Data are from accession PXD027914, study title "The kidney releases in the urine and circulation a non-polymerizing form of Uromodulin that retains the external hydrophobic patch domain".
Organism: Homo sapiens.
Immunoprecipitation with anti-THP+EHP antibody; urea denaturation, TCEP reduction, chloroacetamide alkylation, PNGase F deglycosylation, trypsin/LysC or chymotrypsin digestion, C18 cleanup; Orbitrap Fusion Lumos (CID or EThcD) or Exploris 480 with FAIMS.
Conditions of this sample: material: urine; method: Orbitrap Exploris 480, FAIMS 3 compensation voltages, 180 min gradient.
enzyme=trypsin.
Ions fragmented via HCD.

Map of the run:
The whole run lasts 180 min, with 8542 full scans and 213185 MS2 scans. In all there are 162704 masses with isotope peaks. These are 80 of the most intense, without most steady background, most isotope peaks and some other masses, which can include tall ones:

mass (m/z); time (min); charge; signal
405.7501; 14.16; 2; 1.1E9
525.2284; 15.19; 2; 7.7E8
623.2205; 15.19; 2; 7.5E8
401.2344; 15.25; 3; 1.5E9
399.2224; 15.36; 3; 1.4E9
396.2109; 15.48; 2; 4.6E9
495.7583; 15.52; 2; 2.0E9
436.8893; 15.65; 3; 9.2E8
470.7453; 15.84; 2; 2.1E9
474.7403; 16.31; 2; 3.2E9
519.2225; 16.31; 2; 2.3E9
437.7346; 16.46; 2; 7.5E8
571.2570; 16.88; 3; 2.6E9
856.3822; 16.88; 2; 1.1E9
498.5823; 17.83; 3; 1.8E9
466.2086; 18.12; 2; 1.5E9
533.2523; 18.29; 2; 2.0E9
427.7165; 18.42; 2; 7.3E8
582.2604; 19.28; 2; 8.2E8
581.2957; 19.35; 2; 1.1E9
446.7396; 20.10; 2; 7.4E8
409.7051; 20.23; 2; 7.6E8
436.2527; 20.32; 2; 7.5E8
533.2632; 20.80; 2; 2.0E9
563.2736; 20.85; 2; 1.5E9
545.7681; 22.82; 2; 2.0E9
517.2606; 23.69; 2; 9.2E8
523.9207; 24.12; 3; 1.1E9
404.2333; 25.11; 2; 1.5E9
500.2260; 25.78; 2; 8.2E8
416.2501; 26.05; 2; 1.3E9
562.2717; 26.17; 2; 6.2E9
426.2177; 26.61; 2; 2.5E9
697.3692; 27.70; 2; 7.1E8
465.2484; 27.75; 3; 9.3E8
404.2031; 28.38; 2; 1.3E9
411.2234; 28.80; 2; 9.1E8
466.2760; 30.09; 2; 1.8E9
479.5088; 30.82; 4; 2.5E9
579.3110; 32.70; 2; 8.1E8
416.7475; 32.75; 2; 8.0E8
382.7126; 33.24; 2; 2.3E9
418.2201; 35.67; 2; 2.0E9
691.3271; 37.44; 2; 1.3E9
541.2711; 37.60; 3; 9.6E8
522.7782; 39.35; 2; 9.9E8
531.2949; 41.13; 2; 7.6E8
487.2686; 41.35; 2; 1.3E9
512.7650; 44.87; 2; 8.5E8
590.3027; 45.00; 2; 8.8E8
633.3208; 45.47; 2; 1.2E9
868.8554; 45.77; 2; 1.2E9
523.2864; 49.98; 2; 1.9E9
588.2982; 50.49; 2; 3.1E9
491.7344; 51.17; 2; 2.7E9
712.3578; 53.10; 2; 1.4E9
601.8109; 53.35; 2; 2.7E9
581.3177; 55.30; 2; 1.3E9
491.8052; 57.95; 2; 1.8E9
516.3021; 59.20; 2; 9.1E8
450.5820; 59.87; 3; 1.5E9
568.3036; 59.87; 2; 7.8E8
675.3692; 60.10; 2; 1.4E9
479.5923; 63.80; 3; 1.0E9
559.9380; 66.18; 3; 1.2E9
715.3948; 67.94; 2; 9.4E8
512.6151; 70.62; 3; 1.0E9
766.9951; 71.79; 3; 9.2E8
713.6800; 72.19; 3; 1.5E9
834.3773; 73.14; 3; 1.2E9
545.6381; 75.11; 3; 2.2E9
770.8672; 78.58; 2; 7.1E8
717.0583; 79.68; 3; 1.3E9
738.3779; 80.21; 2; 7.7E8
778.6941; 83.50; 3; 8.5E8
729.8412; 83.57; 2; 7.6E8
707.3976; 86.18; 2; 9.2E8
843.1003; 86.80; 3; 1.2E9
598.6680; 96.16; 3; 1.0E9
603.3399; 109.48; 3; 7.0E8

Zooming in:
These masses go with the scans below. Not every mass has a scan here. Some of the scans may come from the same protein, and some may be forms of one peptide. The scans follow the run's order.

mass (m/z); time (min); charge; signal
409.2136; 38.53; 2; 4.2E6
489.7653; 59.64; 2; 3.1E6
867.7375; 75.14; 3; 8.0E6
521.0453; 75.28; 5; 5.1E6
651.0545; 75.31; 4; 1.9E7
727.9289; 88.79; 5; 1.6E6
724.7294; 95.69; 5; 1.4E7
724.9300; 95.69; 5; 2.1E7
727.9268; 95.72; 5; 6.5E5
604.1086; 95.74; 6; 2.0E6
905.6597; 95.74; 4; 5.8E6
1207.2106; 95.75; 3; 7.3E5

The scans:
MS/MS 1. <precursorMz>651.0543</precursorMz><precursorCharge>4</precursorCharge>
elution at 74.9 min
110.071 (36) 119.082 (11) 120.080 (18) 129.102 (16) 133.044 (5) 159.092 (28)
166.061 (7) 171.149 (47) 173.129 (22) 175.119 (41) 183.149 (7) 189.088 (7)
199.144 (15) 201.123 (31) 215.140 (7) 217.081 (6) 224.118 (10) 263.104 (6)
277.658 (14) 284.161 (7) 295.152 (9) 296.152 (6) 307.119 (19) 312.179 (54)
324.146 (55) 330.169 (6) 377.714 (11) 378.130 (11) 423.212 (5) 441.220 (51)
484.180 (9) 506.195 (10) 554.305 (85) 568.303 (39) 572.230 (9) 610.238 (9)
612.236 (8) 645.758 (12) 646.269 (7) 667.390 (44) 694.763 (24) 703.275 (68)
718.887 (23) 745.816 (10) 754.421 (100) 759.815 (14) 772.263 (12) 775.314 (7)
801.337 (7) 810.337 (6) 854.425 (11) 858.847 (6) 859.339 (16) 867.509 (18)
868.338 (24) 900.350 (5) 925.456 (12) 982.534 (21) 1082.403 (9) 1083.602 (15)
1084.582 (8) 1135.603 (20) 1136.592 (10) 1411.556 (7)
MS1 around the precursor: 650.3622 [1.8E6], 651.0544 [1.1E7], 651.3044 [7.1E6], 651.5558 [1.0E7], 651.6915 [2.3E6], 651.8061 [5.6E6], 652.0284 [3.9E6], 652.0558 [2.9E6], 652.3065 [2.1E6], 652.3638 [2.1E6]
Proposed sequence: WHC[+57.0215]QC[+57.0215]KQDFN[+0.9840]ITDISLLEHR (98%)
Protein: Uromodulin (UMOD, P07911)
Explained peaks: 110.071 (Imm-H), 120.080 (Imm-F), 133.044 (Imm-C(cam)), 159.092 (Imm-W), 173.129 (int IS-CO), 175.119 (y1), 189.088 (int TD-CO), 201.123 (int IS), 215.140 (int IT), 217.081 (int TD), 263.104 (int DF), 277.658 (y4 2+), 295.152 (y2-NH3), 296.152 (a2), 312.179 (y2), 324.146 (b2), 330.169 (int N[+0.9840]IT), 377.714 (y6 2+), 378.130 (b5-NH3 2+), 423.212 (y3-H2O), 441.220 (y3), 484.180 (b3), 506.195 (b7-NH3 2+), 554.305 (y4), 572.230 (b8 2+), 612.236 (b4), 645.758 (b9 2+), 667.390 (y5), 694.763 (b10-NH3 2+), 703.275 (b10 2+), 754.421 (y6), 759.815 (b11 2+), 772.263 (b5), 801.337 (b12-H2O 2+), 810.337 (b12 2+), 858.847 (b13-H2O 2+), 859.339 (b13-NH3 2+), 867.509 (y7), 900.350 (b6), 982.534 (y8)

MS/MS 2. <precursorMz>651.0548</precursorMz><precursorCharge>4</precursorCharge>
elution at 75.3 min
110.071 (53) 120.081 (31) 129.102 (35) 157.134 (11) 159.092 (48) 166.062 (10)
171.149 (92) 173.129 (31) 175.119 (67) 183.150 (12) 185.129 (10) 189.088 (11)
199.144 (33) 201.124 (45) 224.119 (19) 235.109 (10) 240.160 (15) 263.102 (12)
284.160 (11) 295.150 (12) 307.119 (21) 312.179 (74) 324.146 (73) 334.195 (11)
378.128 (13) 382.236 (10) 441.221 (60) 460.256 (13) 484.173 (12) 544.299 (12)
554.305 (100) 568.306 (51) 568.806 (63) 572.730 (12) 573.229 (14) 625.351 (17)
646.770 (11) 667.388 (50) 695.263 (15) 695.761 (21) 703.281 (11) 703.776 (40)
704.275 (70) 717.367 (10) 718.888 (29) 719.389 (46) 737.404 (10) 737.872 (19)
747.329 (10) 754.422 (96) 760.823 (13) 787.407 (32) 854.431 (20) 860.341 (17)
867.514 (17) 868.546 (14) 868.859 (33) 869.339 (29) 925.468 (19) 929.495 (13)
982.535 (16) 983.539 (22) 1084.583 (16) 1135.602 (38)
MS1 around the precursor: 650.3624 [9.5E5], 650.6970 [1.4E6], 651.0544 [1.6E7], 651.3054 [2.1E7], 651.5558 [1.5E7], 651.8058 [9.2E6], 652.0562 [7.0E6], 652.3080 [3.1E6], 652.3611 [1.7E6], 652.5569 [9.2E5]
The same precursor as scan 1 and at about the same time. Shared peaks include that scan's y1, y2, y3, y4, y5, y6, y7 and y8.
Proposed sequence: WHC[+57.0215]QC[+57.0215]KQDFN[+0.9840]ITDISLLEHR (85%); or WHC[+57.0215]QC[+57.0215]KQ[+0.9840]DFNITDISLLEHR (5%)
Protein: Uromodulin (UMOD, P07911)
Explained peaks, taking the likeliest candidate: 110.071 (Imm-H), 120.081 (Imm-F), 159.092 (Imm-W), 173.129 (int IS-CO), 175.119 (y1), 201.124 (int IS), 235.109 (int DF-CO), 263.102 (int DF), 295.150 (y2-NH3), 312.179 (y2), 324.146 (b2), 334.195 (y5 2+), 378.128 (b5-NH3 2+), 441.221 (y3), 484.173 (b3), 554.305 (y4), 667.388 (y5), 703.281 (b10 2+), 737.404 (y6-NH3), 754.422 (y6), 787.407 (y13 2+), 867.514 (y7), 982.535 (y8)

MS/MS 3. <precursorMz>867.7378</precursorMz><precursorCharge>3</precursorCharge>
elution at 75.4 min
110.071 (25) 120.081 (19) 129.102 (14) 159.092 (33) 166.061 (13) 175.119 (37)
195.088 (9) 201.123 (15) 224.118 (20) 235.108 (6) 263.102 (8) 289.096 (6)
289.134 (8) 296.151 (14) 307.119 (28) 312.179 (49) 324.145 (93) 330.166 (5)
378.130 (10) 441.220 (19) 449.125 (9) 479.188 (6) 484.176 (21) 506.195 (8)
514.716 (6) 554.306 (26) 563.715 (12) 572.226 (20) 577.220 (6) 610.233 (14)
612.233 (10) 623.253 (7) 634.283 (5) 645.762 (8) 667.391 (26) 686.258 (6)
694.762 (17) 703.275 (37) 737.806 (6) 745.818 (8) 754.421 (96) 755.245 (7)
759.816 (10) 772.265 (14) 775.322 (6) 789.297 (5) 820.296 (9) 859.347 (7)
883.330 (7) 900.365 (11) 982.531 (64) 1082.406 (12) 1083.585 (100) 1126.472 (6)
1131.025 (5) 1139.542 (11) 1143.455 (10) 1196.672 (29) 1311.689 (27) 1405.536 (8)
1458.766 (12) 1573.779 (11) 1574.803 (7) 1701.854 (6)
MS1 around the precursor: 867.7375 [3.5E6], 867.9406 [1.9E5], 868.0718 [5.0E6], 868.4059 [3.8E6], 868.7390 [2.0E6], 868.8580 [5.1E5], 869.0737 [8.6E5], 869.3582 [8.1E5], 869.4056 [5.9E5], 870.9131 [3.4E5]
The same neutral mass as scan 2, in a different charge state and at about the same time. Shared peaks include scan 2's b10 2+, y1, y2, y3, y4, y5, y6 and y8.
Proposed sequence: WHC[+57.0215]QC[+57.0215]KQDFN[+0.9840]ITDISLLEHR (99%)
Protein: Uromodulin (UMOD, P07911)
Explained peaks: 110.071 (Imm-H), 120.081 (Imm-F), 159.092 (Imm-W), 175.119 (y1), 201.123 (int IS), 235.108 (int DF-CO), 263.102 (int DF), 289.096 (int C[+57.0215]Q), 289.134 (int C[+57.0215]K), 296.151 (a2), 312.179 (y2), 324.145 (b2), 330.166 (int N[+0.9840]IT), 378.130 (int DFN[+0.9840]), 441.220 (y3), 449.125 (int C[+57.0215]QC[+57.0215]), 484.176 (b3), 506.195 (b7-NH3 2+), 514.716 (b7 2+), 554.306 (y4), 563.715 (b8-NH3 2+), 572.226 (b8 2+), 577.220 (int C[+57.0215]QC[+57.0215]K), 612.233 (b4), 645.762 (b9 2+), 667.391 (y5), 694.762 (b10-NH3 2+), 703.275 (b10 2+), 754.421 (y6), 755.245 (b5-NH3), 759.816 (b11 2+), 772.265 (b5), 859.347 (b13-NH3 2+), 883.330 (b6-NH3), 900.365 (b6), 982.531 (y8), 1083.585 (y9), 1131.025 (y18-NH3 2+), 1139.542 (y18 2+), 1143.455 (b8), 1196.672 (y10), 1311.689 (y11), 1405.536 (b10), 1458.766 (y12), 1573.779 (y13), 1701.854 (y14)

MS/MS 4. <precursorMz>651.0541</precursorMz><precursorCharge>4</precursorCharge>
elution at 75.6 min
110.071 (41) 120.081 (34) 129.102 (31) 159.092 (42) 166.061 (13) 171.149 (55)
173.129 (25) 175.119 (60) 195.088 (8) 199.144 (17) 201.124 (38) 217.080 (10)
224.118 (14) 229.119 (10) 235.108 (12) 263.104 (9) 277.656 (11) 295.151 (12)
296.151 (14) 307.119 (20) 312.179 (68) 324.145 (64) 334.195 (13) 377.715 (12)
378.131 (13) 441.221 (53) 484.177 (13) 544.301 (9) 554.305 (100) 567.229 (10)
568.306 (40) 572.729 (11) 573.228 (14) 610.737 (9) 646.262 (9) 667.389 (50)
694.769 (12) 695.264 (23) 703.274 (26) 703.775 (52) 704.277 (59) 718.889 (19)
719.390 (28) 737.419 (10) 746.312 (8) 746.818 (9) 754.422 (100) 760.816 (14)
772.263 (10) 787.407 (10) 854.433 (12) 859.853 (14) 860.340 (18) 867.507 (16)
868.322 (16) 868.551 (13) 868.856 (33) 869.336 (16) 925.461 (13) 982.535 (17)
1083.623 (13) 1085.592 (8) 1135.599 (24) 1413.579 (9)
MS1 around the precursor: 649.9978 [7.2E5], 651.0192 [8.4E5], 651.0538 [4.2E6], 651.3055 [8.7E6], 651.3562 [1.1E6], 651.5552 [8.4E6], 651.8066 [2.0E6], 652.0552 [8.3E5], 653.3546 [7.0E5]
The same precursor as scan 1. Recurring here: scan 1's y3, y4, y4 2+, y5, y6, y6 2+, y7 and y8.
Proposed sequence: WHC[+57.0215]QC[+57.0215]KQDFN[+0.9840]ITDISLLEHR (80%); or WHC[+57.0215]QC[+57.0215]KQ[+0.9840]DFNITDISLLEHR (15%)
Protein: Uromodulin (UMOD, P07911)
Explained peaks, taking the likeliest candidate: 110.071 (Imm-H), 120.081 (Imm-F), 159.092 (Imm-W), 173.129 (int IS-CO), 175.119 (y1), 201.124 (int IS), 217.080 (int TD), 229.119 (int N[+0.9840]I), 235.108 (int DF-CO), 263.104 (int DF), 277.656 (y4 2+), 295.151 (y2-NH3), 296.151 (a2), 312.179 (y2), 324.145 (b2), 334.195 (y5 2+), 377.715 (y6 2+), 378.131 (int DFN[+0.9840]), 441.221 (y3), 484.177 (b3), 554.305 (y4), 667.389 (y5), 703.274 (b10 2+), 754.422 (y6), 772.263 (b5), 867.507 (y7), 982.535 (y8)

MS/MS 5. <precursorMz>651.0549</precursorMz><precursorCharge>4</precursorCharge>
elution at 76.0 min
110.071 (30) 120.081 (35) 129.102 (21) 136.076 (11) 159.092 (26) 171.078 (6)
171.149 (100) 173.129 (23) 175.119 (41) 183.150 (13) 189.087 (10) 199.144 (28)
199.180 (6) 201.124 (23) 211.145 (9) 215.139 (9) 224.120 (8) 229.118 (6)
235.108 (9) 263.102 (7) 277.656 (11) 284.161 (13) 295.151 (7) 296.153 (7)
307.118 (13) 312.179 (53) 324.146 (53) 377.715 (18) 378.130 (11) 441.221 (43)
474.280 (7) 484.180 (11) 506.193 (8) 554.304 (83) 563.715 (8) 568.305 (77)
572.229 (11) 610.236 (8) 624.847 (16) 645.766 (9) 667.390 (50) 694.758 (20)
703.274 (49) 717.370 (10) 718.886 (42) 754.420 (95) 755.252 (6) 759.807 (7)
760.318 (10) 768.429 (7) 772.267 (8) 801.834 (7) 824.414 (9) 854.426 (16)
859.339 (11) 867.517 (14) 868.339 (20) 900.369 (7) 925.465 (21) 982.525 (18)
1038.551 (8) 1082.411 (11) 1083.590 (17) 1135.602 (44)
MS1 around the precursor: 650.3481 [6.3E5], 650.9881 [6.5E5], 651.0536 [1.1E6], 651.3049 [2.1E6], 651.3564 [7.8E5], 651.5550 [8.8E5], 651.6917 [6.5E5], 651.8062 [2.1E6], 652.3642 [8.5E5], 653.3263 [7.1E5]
Same precursor as scan 2. Shared peaks include that scan's y1, y2, y3, y4, y5, y6, y7 and y8.
Proposed sequence: WHC[+57.0215]QC[+57.0215]KQDFN[+0.9840]ITDISLLEHR (90%)
Protein: Uromodulin (UMOD, P07911)
Explained peaks: 110.071 (Imm-H), 120.081 (Imm-F), 159.092 (Imm-W), 173.129 (int IS-CO), 175.119 (y1), 201.124 (int IS), 215.139 (int IT), 229.118 (int N[+0.9840]I), 235.108 (int DF-CO), 263.102 (int DF), 277.656 (y4 2+), 295.151 (y2-NH3), 296.153 (a2), 312.179 (y2), 324.146 (b2), 377.715 (y6 2+), 378.130 (b5-NH3 2+), 441.221 (y3), 484.180 (b3), 506.193 (b7-NH3 2+), 554.304 (y4), 563.715 (b8-NH3 2+), 572.229 (b8 2+), 645.766 (b9 2+), 667.390 (y5), 694.758 (b10-NH3 2+), 703.274 (b10 2+), 754.420 (y6), 755.252 (b5-NH3), 759.807 (b11 2+), 772.267 (b5), 801.834 (b12-NH3 2+), 859.339 (b13-NH3 2+), 867.517 (y7), 900.369 (b6), 982.525 (y8), 1083.590 (y9)

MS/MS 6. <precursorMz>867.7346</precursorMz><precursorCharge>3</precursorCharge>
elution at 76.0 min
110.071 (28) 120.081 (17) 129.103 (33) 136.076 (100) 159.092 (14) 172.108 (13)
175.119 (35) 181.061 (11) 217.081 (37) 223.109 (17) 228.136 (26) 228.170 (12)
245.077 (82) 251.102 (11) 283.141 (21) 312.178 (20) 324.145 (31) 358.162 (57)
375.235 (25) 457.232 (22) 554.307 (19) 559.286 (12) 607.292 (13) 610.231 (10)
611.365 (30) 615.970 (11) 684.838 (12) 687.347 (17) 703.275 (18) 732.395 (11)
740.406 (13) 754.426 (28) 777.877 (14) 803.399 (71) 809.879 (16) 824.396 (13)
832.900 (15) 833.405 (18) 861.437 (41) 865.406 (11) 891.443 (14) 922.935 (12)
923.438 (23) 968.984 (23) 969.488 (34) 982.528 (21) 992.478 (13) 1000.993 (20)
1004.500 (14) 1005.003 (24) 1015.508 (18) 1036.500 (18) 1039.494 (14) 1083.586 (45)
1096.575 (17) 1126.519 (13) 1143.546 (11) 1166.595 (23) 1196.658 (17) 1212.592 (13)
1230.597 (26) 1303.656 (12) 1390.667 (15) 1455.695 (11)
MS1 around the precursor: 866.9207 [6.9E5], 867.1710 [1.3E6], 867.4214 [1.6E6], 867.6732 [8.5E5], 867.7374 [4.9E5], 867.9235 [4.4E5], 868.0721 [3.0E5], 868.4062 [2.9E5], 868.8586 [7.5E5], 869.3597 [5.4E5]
The same neutral mass as scan 1, at another charge. Shared peaks include that scan's b2, b10 2+, y1, y2, y4, y6 and y8.
Proposed sequence: WHC[+57.0215]QC[+57.0215]KQDFN[+0.9840]ITDISLLEHR (50%); or WHC[+57.0215]QC[+57.0215]KQ[+0.9840]DFNITDISLLEHR (20%); or WHC[+57.0215]Q[+0.9840]C[+57.0215]KQDFNITDISLLEHR (15%)
Protein: Uromodulin (UMOD, P07911)
Explained peaks, taking the likeliest candidate: 110.071 (Imm-H), 120.081 (Imm-F), 159.092 (Imm-W), 175.119 (y1), 312.178 (y2), 324.145 (b2), 554.307 (y4), 703.275 (b10 2+), 754.426 (y6), 982.528 (y8), 1083.586 (y9), 1196.658 (y10)

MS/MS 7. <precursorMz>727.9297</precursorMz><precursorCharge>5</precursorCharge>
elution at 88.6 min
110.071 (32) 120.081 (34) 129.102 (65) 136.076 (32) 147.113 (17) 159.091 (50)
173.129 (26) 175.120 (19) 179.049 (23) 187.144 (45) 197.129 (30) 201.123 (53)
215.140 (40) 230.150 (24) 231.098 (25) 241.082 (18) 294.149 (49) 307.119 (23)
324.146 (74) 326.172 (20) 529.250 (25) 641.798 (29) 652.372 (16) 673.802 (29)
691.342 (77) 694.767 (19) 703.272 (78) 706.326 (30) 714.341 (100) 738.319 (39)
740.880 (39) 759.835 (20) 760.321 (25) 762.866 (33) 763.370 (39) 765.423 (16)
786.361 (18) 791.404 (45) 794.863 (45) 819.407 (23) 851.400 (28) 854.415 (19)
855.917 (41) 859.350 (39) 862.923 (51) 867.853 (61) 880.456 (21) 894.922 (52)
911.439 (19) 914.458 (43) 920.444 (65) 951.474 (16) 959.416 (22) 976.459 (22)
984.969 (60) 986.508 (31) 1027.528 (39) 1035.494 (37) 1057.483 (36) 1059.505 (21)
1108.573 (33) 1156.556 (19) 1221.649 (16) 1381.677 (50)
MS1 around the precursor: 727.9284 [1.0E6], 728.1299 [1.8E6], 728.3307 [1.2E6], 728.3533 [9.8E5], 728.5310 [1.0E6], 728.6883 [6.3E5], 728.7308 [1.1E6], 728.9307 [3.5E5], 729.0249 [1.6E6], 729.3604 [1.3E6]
Compared with scan 5, the neutral mass is about 1034.42 Da heavier. Recurring here: that scan's b2 and b10 2+. Shifted by that mass, divided by the ion's charge: scan 5's y4 2+ to 794.863 (y13 2+ here), y6 2+ to 894.922 (y15 2+ here).
Proposed sequence: WHC[+57.0215]QC[+57.0215]KQDFN[+0.9840]ITDISLLEHRLEC[+57.0215]GANDM[+15.9949]K (75%); or WHC[+57.0215]QC[+57.0215]KQ[+0.9840]DFNITDISLLEHRLEC[+57.0215]GANDM[+15.9949]K (15%)
Protein: Uromodulin (UMOD, P07911)
Explained peaks, taking the likeliest candidate: 110.071 (Imm-H), 120.081 (Imm-F), 129.102 (y1-H2O), 147.113 (y1), 159.091 (Imm-W), 230.150 (y2-CH4SO), 294.149 (y2), 324.146 (b2), 641.798 (y11-CH4SO 2+), 673.802 (y11 2+), 694.767 (b10-NH3 2+), 703.272 (b10 2+), 706.326 (y12-CH4SO 2+), 738.319 (y12 2+), 762.866 (y13-CH4SO 2+), 763.370 (y13-CH4SO 2+ 13C), 786.361 (y13-NH3 2+), 794.863 (y13 2+), 819.407 (y14-CH4SO 2+), 851.400 (y14 2+), 859.350 (b13-NH3 2+), 862.923 (y15-CH4SO 2+), 867.853 (b13 2+), 894.922 (y15 2+), 951.474 (y16 2+), 1059.505 (y18 2+)

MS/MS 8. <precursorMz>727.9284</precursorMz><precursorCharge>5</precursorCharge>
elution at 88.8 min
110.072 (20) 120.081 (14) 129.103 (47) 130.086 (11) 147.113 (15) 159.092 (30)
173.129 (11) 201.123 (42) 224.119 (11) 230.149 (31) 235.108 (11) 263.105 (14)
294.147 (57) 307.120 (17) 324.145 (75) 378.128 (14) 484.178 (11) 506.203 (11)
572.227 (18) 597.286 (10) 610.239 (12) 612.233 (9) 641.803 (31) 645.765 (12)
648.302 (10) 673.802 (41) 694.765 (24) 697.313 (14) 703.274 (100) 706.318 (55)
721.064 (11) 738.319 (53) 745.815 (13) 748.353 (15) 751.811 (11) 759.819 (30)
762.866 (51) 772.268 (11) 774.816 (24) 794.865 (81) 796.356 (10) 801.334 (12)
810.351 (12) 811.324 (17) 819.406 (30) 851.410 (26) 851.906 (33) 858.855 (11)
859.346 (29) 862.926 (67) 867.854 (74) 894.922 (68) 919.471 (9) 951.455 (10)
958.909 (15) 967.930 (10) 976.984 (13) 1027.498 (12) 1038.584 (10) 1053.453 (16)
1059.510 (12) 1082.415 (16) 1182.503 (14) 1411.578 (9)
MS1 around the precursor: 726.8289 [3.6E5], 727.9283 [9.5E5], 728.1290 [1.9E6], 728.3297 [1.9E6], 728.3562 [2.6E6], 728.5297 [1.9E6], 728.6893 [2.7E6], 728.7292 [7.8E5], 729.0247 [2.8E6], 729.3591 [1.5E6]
Against scan 3, this peptide measures about 1034.41 Da heavier. Shared peaks include that scan's b2, b3, b4, b5, b8 2+, b9 2+, b10 2+ and b11 2+.
Proposed sequence: WHC[+57.0215]QC[+57.0215]KQDFN[+0.9840]ITDISLLEHRLEC[+57.0215]GANDM[+15.9949]K (95%)
Protein: Uromodulin (UMOD, P07911)
Explained peaks: 110.072 (Imm-H), 120.081 (Imm-F), 129.103 (y1-H2O), 130.086 (y1-NH3), 147.113 (y1), 159.092 (Imm-W), 173.129 (int IS-CO), 201.123 (int IS), 230.149 (y2-CH4SO), 235.108 (int DF-CO), 263.105 (int DF), 294.147 (y2), 324.145 (b2), 378.128 (b5-NH3 2+), 484.178 (b3), 506.203 (b7-NH3 2+), 572.227 (b8 2+), 612.233 (b4), 641.803 (y11-CH4SO 2+), 645.765 (b9 2+), 673.802 (y11 2+), 694.765 (b10-NH3 2+), 703.274 (b10 2+), 738.319 (y12 2+), 759.819 (b11 2+), 762.866 (y13-CH4SO 2+), 772.268 (b5), 794.865 (y13 2+), 801.334 (b12-H2O 2+), 810.351 (b12 2+), 819.406 (y14-CH4SO 2+), 851.410 (y14 2+), 851.906 (y14 2+ 13C), 858.855 (b13-H2O 2+), 859.346 (b13-NH3 2+), 862.926 (y15-CH4SO 2+), 867.854 (b13 2+), 894.922 (y15 2+), 919.471 (y16-CH4SO 2+), 951.455 (y16 2+), 958.909 (b15-H2O 2+), 1027.498 (y18-CH4SO 2+), 1053.453 (y9), 1059.510 (y18 2+)

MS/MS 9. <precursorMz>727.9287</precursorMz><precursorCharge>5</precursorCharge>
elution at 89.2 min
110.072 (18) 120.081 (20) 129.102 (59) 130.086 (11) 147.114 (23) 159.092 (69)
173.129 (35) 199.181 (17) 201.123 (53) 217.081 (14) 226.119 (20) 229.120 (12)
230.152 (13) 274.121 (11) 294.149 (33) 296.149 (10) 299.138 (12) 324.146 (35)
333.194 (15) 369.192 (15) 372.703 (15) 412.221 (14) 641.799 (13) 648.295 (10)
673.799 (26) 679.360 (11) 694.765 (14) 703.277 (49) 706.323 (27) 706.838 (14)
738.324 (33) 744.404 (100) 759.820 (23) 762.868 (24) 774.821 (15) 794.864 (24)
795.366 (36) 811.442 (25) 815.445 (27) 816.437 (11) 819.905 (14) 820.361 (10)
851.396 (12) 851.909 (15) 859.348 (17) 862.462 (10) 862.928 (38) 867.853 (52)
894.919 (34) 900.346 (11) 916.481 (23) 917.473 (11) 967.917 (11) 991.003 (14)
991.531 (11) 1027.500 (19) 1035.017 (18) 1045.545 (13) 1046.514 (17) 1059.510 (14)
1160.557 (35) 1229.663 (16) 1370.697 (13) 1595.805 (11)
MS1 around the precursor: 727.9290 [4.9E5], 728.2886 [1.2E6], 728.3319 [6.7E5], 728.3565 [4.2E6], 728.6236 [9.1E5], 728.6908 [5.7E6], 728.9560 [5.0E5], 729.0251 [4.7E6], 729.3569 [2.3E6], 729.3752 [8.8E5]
Same precursor as scan 8 and at about the same time. Recurring here: scan 8's y1, y2, y11 2+, y12 2+, y13 2+, y14 2+, y15 2+ and y18 2+.
Proposed sequence: WHC[+57.0215]QC[+57.0215]KQDFN[+0.9840]ITDISLLEHRLEC[+57.0215]GANDM[+15.9949]K (55%); or WHC[+57.0215]Q[+0.9840]C[+57.0215]KQDFNITDISLLEHRLEC[+57.0215]GANDM[+15.9949]K (15%); or WHC[+57.0215]QC[+57.0215]KQ[+0.9840]DFNITDISLLEHRLEC[+57.0215]GANDM[+15.9949]K (15%)
Protein: Uromodulin (UMOD, P07911)
Explained peaks, taking the likeliest candidate: 110.072 (Imm-H), 120.081 (Imm-F), 129.102 (y1-H2O), 130.086 (y1-NH3), 147.114 (y1), 159.092 (Imm-W), 230.152 (y2-CH4SO), 294.149 (y2), 296.149 (a2), 324.146 (b2), 641.799 (y11-CH4SO 2+), 673.799 (y11 2+), 694.765 (b10-NH3 2+), 703.277 (b10 2+), 706.323 (y12-CH4SO 2+), 738.324 (y12 2+), 759.820 (b11 2+), 762.868 (y13-CH4SO 2+), 794.864 (y13 2+), 795.366 (y13 2+ 13C), 851.396 (y14 2+), 859.348 (b13-NH3 2+), 862.928 (y15-CH4SO 2+), 867.853 (b13 2+), 894.919 (y15 2+), 900.346 (b6), 967.917 (b15 2+), 1027.500 (y18-CH4SO 2+), 1059.510 (y18 2+)

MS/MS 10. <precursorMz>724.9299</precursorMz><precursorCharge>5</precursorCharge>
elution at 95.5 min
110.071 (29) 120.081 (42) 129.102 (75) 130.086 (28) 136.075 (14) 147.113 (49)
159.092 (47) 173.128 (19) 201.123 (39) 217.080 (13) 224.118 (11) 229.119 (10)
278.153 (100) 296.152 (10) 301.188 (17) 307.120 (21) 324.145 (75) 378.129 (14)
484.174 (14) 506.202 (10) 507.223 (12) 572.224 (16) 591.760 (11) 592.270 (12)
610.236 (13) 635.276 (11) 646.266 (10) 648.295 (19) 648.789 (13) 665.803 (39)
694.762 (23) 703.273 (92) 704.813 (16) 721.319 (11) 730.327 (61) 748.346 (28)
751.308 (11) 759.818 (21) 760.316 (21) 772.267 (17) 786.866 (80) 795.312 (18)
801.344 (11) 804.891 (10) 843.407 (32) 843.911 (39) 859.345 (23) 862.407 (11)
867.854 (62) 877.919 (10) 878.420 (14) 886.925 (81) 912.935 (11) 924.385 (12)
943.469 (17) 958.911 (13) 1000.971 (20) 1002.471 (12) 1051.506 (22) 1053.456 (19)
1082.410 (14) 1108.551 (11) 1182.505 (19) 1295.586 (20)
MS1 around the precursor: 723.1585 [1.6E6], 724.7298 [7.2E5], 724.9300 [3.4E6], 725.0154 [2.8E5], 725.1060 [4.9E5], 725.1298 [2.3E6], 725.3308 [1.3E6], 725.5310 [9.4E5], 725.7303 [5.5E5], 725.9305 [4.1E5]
Proposed sequence: WHC[+57.0215]QC[+57.0215]KQDFN[+0.9840]ITDISLLEHRLEC[+57.0215]GANDMK selected as M+1 (85%)
Protein: Uromodulin (UMOD, P07911)
Explained peaks: 110.071 (Imm-H), 120.081 (Imm-F), 129.102 (y1-H2O), 130.086 (y1-NH3), 147.113 (y1), 159.092 (Imm-W), 173.128 (int IS-CO), 201.123 (int IS), 217.080 (int TD), 229.119 (int N[+0.9840]I), 278.153 (y2), 296.152 (a2), 324.145 (b2), 378.129 (int DFN[+0.9840]), 484.174 (b3), 506.202 (b7-NH3 2+), 507.223 (y4), 572.224 (b8 2+), 635.276 (y6), 665.803 (y11 2+), 694.762 (b10-NH3 2+), 703.273 (b10 2+), 721.319 (prec-NH3 5+), 730.327 (y12 2+), 751.308 (b11-NH3 2+), 759.818 (b11 2+), 760.316 (b11 2+ 13C), 772.267 (b5), 786.866 (y13 2+), 795.312 (y7), 843.407 (y14 2+), 843.911 (y14 2+ 13C), 859.345 (b13-NH3 2+), 867.854 (b13 2+), 877.919 (y15-H2O 2+), 878.420 (y15-H2O 2+ 13C), 886.925 (y15 2+), 943.469 (y16 2+), 958.911 (b15-H2O 2+), 1000.971 (y17 2+), 1051.506 (y18 2+)

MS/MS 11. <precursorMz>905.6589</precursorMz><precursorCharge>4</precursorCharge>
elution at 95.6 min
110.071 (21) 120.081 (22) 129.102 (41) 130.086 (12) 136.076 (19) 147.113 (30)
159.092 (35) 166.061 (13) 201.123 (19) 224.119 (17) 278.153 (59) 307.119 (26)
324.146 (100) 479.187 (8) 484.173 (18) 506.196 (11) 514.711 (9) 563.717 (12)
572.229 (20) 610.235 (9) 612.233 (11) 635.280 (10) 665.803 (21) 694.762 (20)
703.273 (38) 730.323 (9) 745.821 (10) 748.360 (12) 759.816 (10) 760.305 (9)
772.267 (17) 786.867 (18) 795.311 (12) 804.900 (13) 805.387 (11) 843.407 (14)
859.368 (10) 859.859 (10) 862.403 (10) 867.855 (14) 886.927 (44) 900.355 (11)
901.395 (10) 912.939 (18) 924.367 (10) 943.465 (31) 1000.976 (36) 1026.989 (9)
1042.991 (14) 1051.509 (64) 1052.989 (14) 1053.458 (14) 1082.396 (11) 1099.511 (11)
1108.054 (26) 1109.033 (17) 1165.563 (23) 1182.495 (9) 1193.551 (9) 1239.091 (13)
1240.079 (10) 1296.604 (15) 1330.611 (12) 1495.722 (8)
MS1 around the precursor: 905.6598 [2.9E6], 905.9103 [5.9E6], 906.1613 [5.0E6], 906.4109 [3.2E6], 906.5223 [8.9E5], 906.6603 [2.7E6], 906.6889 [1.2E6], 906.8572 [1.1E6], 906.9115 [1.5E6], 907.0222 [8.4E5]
Relative to scan 8, the neutral mass is about 16.00 Da lighter. Recurring here: that scan's b3, b4, b5, b8 2+, b10 2+, b11 2+, b13 2+ and y1. Moved by the same mass, divided by the ion's charge: scan 8's y2 to 278.153, y11 2+ to 665.803, y12 2+ to 730.323, y13 2+ to 786.867, y14 2+ to 843.407.
Proposed sequence: WHC[+57.0215]QC[+57.0215]KQDFN[+0.9840]ITDISLLEHRLEC[+57.0215]GANDMK (98%)
Protein: Uromodulin (UMOD, P07911)
Explained peaks: 110.071 (Imm-H), 120.081 (Imm-F), 129.102 (y1-H2O), 130.086 (y1-NH3), 147.113 (y1), 159.092 (Imm-W), 201.123 (int IS), 278.153 (y2), 324.146 (b2), 484.173 (b3), 506.196 (b7-NH3 2+), 514.711 (b7 2+), 563.717 (b8-NH3 2+), 572.229 (b8 2+), 612.233 (b4), 635.280 (y6), 665.803 (y11 2+), 694.762 (b10-NH3 2+), 703.273 (b10 2+), 730.323 (y12 2+), 759.816 (b11 2+), 772.267 (b5), 786.867 (y13 2+), 795.311 (y7), 843.407 (y14 2+), 867.855 (b13 2+), 886.927 (y15 2+), 900.355 (b6), 901.395 (prec-NH3 4+), 924.367 (y8), 943.465 (y16 2+), 1000.976 (y17 2+), 1042.991 (y18-NH3 2+), 1051.509 (y18 2+), 1099.511 (y27 3+), 1108.054 (y19 2+), 1165.563 (y20 2+), 1193.551 (y10), 1239.091 (y21 2+), 1296.604 (y22 2+), 1330.611 (y11)

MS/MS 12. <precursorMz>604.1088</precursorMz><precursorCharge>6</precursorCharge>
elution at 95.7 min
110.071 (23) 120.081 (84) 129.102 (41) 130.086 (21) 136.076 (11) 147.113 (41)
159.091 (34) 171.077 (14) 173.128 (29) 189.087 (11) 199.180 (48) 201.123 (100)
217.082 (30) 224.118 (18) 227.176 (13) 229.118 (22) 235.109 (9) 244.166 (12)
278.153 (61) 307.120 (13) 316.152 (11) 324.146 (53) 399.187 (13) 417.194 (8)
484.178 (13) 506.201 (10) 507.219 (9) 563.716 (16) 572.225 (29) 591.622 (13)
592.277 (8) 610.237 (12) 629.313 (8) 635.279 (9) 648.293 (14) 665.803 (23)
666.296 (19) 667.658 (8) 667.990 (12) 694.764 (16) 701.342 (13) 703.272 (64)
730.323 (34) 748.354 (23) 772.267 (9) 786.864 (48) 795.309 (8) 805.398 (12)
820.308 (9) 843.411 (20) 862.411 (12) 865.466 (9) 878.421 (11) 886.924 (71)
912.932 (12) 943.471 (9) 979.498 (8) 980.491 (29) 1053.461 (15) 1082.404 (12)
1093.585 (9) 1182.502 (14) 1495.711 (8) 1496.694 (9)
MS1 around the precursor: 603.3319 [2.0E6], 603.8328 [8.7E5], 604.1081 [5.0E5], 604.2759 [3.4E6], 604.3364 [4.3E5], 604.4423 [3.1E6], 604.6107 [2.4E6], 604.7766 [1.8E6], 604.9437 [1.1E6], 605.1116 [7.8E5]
The same neutral mass as scan 11, in a different charge state and at about the same time. The peaks in common include that scan's y6, y7, y11 2+, y12 2+, y13 2+, y14 2+, y15 2+ and y16 2+.
Proposed sequence: WHC[+57.0215]QC[+57.0215]KQDFN[+0.9840]ITDISLLEHRLEC[+57.0215]GANDMK (90%)
Protein: Uromodulin (UMOD, P07911)
Explained peaks: 110.071 (Imm-H), 120.081 (Imm-F), 129.102 (y1-H2O), 130.086 (y1-NH3), 147.113 (y1), 159.091 (Imm-W), 173.128 (int IS-CO), 189.087 (int TD-CO), 199.180 (int LL-CO), 201.123 (int IS), 217.082 (int TD), 227.176 (int LL), 229.118 (int N[+0.9840]I), 278.153 (y2), 316.152 (int DIS), 324.146 (b2), 417.194 (int QC[+57.0215]K), 484.178 (b3), 506.201 (b7-NH3 2+), 507.219 (y4), 563.716 (b8-NH3 2+), 572.225 (b8 2+), 591.622 (y15 3+), 629.313 (y16 3+), 635.279 (y6), 665.803 (y11 2+), 667.658 (y17 3+), 667.990 (y17 3+ 13C), 694.764 (b10-NH3 2+), 701.342 (y18 3+), 703.272 (b10 2+), 730.323 (y12 2+), 772.267 (b5), 786.864 (y13 2+), 795.309 (y7), 843.411 (y14 2+), 878.421 (y15-NH3 2+), 886.924 (y15 2+), 943.471 (y16 2+), 1495.711 (y25-H2O 2+)

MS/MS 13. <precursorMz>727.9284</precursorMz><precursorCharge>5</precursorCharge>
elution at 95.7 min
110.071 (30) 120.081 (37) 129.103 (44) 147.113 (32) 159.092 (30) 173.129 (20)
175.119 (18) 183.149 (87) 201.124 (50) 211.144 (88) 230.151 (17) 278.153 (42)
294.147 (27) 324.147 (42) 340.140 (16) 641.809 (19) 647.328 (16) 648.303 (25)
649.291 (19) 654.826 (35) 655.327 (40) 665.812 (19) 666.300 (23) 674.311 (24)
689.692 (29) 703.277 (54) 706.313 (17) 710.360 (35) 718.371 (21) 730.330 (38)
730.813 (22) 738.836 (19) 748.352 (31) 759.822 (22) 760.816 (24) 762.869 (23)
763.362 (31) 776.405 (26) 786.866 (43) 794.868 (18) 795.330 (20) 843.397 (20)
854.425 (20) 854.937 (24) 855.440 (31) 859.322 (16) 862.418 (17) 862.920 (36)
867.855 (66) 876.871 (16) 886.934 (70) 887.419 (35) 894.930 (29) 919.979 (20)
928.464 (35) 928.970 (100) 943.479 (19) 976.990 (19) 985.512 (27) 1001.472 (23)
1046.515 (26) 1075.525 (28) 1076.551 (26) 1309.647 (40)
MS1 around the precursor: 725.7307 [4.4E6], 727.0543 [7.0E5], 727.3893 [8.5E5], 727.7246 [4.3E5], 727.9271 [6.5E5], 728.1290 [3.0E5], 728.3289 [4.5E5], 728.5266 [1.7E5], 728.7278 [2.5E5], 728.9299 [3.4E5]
The same precursor as scan 8, but 7 min later. Shared peaks include that scan's b2, b10 2+, b11 2+, b13 2+, y1, y2, y13 2+ and y15 2+.
Proposed sequence: WHC[+57.0215]QC[+57.0215]KQDFN[+0.9840]ITDISLLEHRLEC[+57.0215]GANDM[+15.9949]K (60%); or WHC[+57.0215]Q[+0.9840]C[+57.0215]KQDFNITDISLLEHRLEC[+57.0215]GANDM[+15.9949]K (10%); or WHC[+57.0215]QC[+57.0215]KQ[+0.9840]DFNITDISLLEHRLEC[+57.0215]GANDM[+15.9949]K (10%); or W[+15.9949]HC[+57.0215]Q[+0.9840]C[+57.0215]KQDFNITDISLLEHRLEC[+57.0215]GANDMK (5%)
Protein: Uromodulin (UMOD, P07911)
Explained peaks, taking the likeliest candidate: 110.071 (Imm-H), 120.081 (Imm-F), 129.103 (y1-H2O), 147.113 (y1), 159.092 (Imm-W), 230.151 (y2-CH4SO), 294.147 (y2), 324.147 (b2), 703.277 (b10 2+), 759.822 (b11 2+), 762.869 (y13-CH4SO 2+), 794.868 (y13 2+), 867.855 (b13 2+), 894.930 (y15 2+)

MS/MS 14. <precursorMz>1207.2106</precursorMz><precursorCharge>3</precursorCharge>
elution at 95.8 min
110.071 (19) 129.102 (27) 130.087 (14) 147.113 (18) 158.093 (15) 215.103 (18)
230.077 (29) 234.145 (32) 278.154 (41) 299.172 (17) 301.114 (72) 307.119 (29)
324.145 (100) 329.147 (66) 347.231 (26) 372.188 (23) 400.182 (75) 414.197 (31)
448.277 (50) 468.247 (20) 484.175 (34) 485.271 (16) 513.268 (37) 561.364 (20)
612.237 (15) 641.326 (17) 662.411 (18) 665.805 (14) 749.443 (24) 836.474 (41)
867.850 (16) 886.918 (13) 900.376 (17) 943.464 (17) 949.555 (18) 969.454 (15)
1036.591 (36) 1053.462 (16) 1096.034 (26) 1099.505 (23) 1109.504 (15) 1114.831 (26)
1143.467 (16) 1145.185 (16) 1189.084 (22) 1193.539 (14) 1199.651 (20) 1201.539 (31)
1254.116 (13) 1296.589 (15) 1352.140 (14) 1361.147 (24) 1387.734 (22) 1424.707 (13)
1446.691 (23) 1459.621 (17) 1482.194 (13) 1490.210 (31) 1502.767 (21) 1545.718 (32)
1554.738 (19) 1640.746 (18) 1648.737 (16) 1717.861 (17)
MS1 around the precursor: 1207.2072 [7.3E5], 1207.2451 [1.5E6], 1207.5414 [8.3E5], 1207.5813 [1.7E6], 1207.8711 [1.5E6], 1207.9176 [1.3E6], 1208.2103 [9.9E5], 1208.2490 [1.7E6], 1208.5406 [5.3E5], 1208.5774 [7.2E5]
The same neutral mass as scan 12, in a different charge state and at about the same time. The peaks in common include scan 12's b2, b3, y1, y2, y11 2+, y15 2+ and y16 2+.
Proposed sequence: WHC[+57.0215]QC[+57.0215]KQDFN[+0.9840]ITDISLLEHRLEC[+57.0215]GANDMK (70%); or WHC[+57.0215]QC[+57.0215]KQ[+0.9840]DFNITDISLLEHRLEC[+57.0215]GANDMK (15%)
Protein: Uromodulin (UMOD, P07911)
Explained peaks, taking the likeliest candidate: 110.071 (Imm-H), 129.102 (y1-H2O), 130.087 (y1-NH3), 147.113 (y1), 278.154 (y2), 301.114 (int AND), 324.145 (b2), 372.188 (int KQD), 484.175 (b3), 612.237 (b4), 665.805 (y11 2+), 867.850 (b13 2+), 886.918 (y15 2+), 900.376 (b6), 943.464 (y16 2+), 1099.505 (y27 3+), 1143.467 (b8), 1145.185 (y28 3+), 1193.539 (y10), 1201.539 (prec-NH3 3+), 1296.589 (y22 2+), 1352.140 (y23-NH3 2+), 1424.707 (y24 2+), 1459.621 (y12), 1554.738 (y13-H2O), 1648.737 (y27 2+)

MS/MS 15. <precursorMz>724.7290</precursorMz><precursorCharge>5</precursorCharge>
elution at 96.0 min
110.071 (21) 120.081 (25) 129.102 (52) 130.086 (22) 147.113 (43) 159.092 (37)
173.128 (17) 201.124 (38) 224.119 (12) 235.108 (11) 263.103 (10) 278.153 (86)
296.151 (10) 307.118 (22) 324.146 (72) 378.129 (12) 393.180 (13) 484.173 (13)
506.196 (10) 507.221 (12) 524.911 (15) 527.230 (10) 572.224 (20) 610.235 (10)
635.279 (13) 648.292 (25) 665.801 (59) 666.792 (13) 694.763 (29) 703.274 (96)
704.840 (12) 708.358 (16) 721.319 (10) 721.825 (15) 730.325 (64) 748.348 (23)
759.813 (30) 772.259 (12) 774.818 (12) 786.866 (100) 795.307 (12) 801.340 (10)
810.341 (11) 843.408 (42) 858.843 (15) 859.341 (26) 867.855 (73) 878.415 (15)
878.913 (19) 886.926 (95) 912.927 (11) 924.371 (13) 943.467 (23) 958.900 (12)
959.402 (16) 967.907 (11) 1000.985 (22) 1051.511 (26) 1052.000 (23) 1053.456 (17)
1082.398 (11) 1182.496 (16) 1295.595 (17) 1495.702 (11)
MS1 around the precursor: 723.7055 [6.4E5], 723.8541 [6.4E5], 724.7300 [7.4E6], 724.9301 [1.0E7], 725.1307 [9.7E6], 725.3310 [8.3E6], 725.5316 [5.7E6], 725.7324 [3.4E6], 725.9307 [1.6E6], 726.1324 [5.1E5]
The same neutral mass as scan 12, at another charge and at about the same time. Shared peaks include that scan's y6, y7, y11 2+, y12 2+, y13 2+, y14 2+, y15 2+ and y16 2+.
Proposed sequence: WHC[+57.0215]QC[+57.0215]KQDFN[+0.9840]ITDISLLEHRLEC[+57.0215]GANDMK (90%)
Protein: Uromodulin (UMOD, P07911)
Explained peaks: 110.071 (Imm-H), 120.081 (Imm-F), 129.102 (y1-H2O), 130.086 (y1-NH3), 147.113 (y1), 159.092 (Imm-W), 173.128 (int IS-CO), 201.124 (int IS), 235.108 (int DF-CO), 263.103 (int DF), 278.153 (y2), 296.151 (a2), 324.146 (b2), 378.129 (b5-NH3 2+), 393.180 (y3), 484.173 (b3), 506.196 (b7-NH3 2+), 507.221 (y4), 524.911 (y13 3+), 572.224 (b8 2+), 635.279 (y6), 665.801 (y11 2+), 694.763 (b10-NH3 2+), 703.274 (b10 2+), 721.319 (prec-NH3 5+), 730.325 (y12 2+), 759.813 (b11 2+), 772.259 (b5), 786.866 (y13 2+), 795.307 (y7), 801.340 (b12-H2O 2+), 810.341 (b12 2+), 843.408 (y14 2+), 858.843 (b13-H2O 2+), 859.341 (b13-NH3 2+), 867.855 (b13 2+), 878.415 (y15-NH3 2+), 878.913 (y15-NH3 2+ 13C), 886.926 (y15 2+), 943.467 (y16 2+), 958.900 (b15-H2O 2+), 959.402 (b15-NH3 2+), 967.907 (b15 2+), 1000.985 (y17 2+), 1051.511 (y18 2+), 1495.702 (y25-H2O 2+)

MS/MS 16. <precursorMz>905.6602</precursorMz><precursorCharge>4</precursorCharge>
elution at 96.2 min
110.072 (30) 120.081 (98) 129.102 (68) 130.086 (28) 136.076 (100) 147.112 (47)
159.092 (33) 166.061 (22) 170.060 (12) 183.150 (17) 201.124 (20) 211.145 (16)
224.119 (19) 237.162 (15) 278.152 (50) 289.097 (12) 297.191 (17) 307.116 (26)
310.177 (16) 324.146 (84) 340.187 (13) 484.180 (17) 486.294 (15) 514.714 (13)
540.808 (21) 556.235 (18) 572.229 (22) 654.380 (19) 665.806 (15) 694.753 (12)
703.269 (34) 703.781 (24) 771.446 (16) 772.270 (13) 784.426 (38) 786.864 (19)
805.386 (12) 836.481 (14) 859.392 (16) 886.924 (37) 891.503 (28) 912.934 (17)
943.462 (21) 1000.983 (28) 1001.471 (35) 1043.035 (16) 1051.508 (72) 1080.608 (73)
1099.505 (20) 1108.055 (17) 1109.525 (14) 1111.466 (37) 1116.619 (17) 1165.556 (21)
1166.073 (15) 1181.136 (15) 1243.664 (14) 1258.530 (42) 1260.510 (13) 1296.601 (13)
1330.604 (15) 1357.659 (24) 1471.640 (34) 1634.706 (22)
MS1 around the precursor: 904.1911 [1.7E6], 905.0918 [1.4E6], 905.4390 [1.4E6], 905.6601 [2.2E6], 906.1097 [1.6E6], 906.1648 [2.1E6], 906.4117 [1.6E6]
The same neutral mass as scan 12, at another charge and at about the same time. The peaks in common include scan 12's b8 2+, b10 2+, y1, y2, y11 2+, y13 2+, y15 2+ and y16 2+.
Proposed sequence: WHC[+57.0215]QC[+57.0215]KQDFN[+0.9840]ITDISLLEHRLEC[+57.0215]GANDMK (98%)
Protein: Uromodulin (UMOD, P07911)
Explained peaks: 110.072 (Imm-H), 120.081 (Imm-F), 129.102 (y1-H2O), 130.086 (y1-NH3), 147.112 (y1), 159.092 (Imm-W), 201.124 (int IS), 278.152 (y2), 289.097 (int C[+57.0215]Q), 324.146 (b2), 484.180 (b3), 514.714 (b7 2+), 572.229 (b8 2+), 665.806 (y11 2+), 694.753 (b10-NH3 2+), 703.269 (b10 2+), 772.270 (b5), 786.864 (y13 2+), 886.924 (y15 2+), 943.462 (y16 2+), 1000.983 (y17 2+), 1051.508 (y18 2+), 1099.505 (y27 3+), 1108.055 (y19 2+), 1165.556 (y20 2+), 1296.601 (y22 2+), 1330.604 (y11)

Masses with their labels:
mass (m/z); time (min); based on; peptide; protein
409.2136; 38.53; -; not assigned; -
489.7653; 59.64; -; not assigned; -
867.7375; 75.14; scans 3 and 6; WHC[+57.0215]QC[+57.0215]KQDFN[+0.9840]ITDISLLEHR; UMOD
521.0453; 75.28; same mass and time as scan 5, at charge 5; WHC[+57.0215]QC[+57.0215]KQDFN[+0.9840]ITDISLLEHR; UMOD
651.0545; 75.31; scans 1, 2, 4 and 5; WHC[+57.0215]QC[+57.0215]KQDFN[+0.9840]ITDISLLEHR; UMOD
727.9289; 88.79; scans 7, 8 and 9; WHC[+57.0215]QC[+57.0215]KQDFN[+0.9840]ITDISLLEHRLEC[+57.0215]GANDM[+15.9949]K; UMOD
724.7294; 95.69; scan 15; WHC[+57.0215]QC[+57.0215]KQDFN[+0.9840]ITDISLLEHRLEC[+57.0215]GANDMK; UMOD
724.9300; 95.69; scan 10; WHC[+57.0215]QC[+57.0215]KQDFN[+0.9840]ITDISLLEHRLEC[+57.0215]GANDMK selected as M+1; UMOD
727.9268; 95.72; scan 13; WHC[+57.0215]QC[+57.0215]KQDFN[+0.9840]ITDISLLEHRLEC[+57.0215]GANDM[+15.9949]K (site uncertain); UMOD
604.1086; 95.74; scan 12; WHC[+57.0215]QC[+57.0215]KQDFN[+0.9840]ITDISLLEHRLEC[+57.0215]GANDMK; UMOD
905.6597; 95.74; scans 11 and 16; WHC[+57.0215]QC[+57.0215]KQDFN[+0.9840]ITDISLLEHRLEC[+57.0215]GANDMK; UMOD
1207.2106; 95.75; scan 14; WHC[+57.0215]QC[+57.0215]KQDFN[+0.9840]ITDISLLEHRLEC[+57.0215]GANDMK (site uncertain); UMOD

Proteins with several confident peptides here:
- Scans 1, 2, 3, 4, 5, 6, 7, 8, 9, 10, 11, 12, 13, 14, 15 and 16: 2 peptides of Uromodulin (UMOD, P07911). These scans cover residues 313-341 of its 640 residues.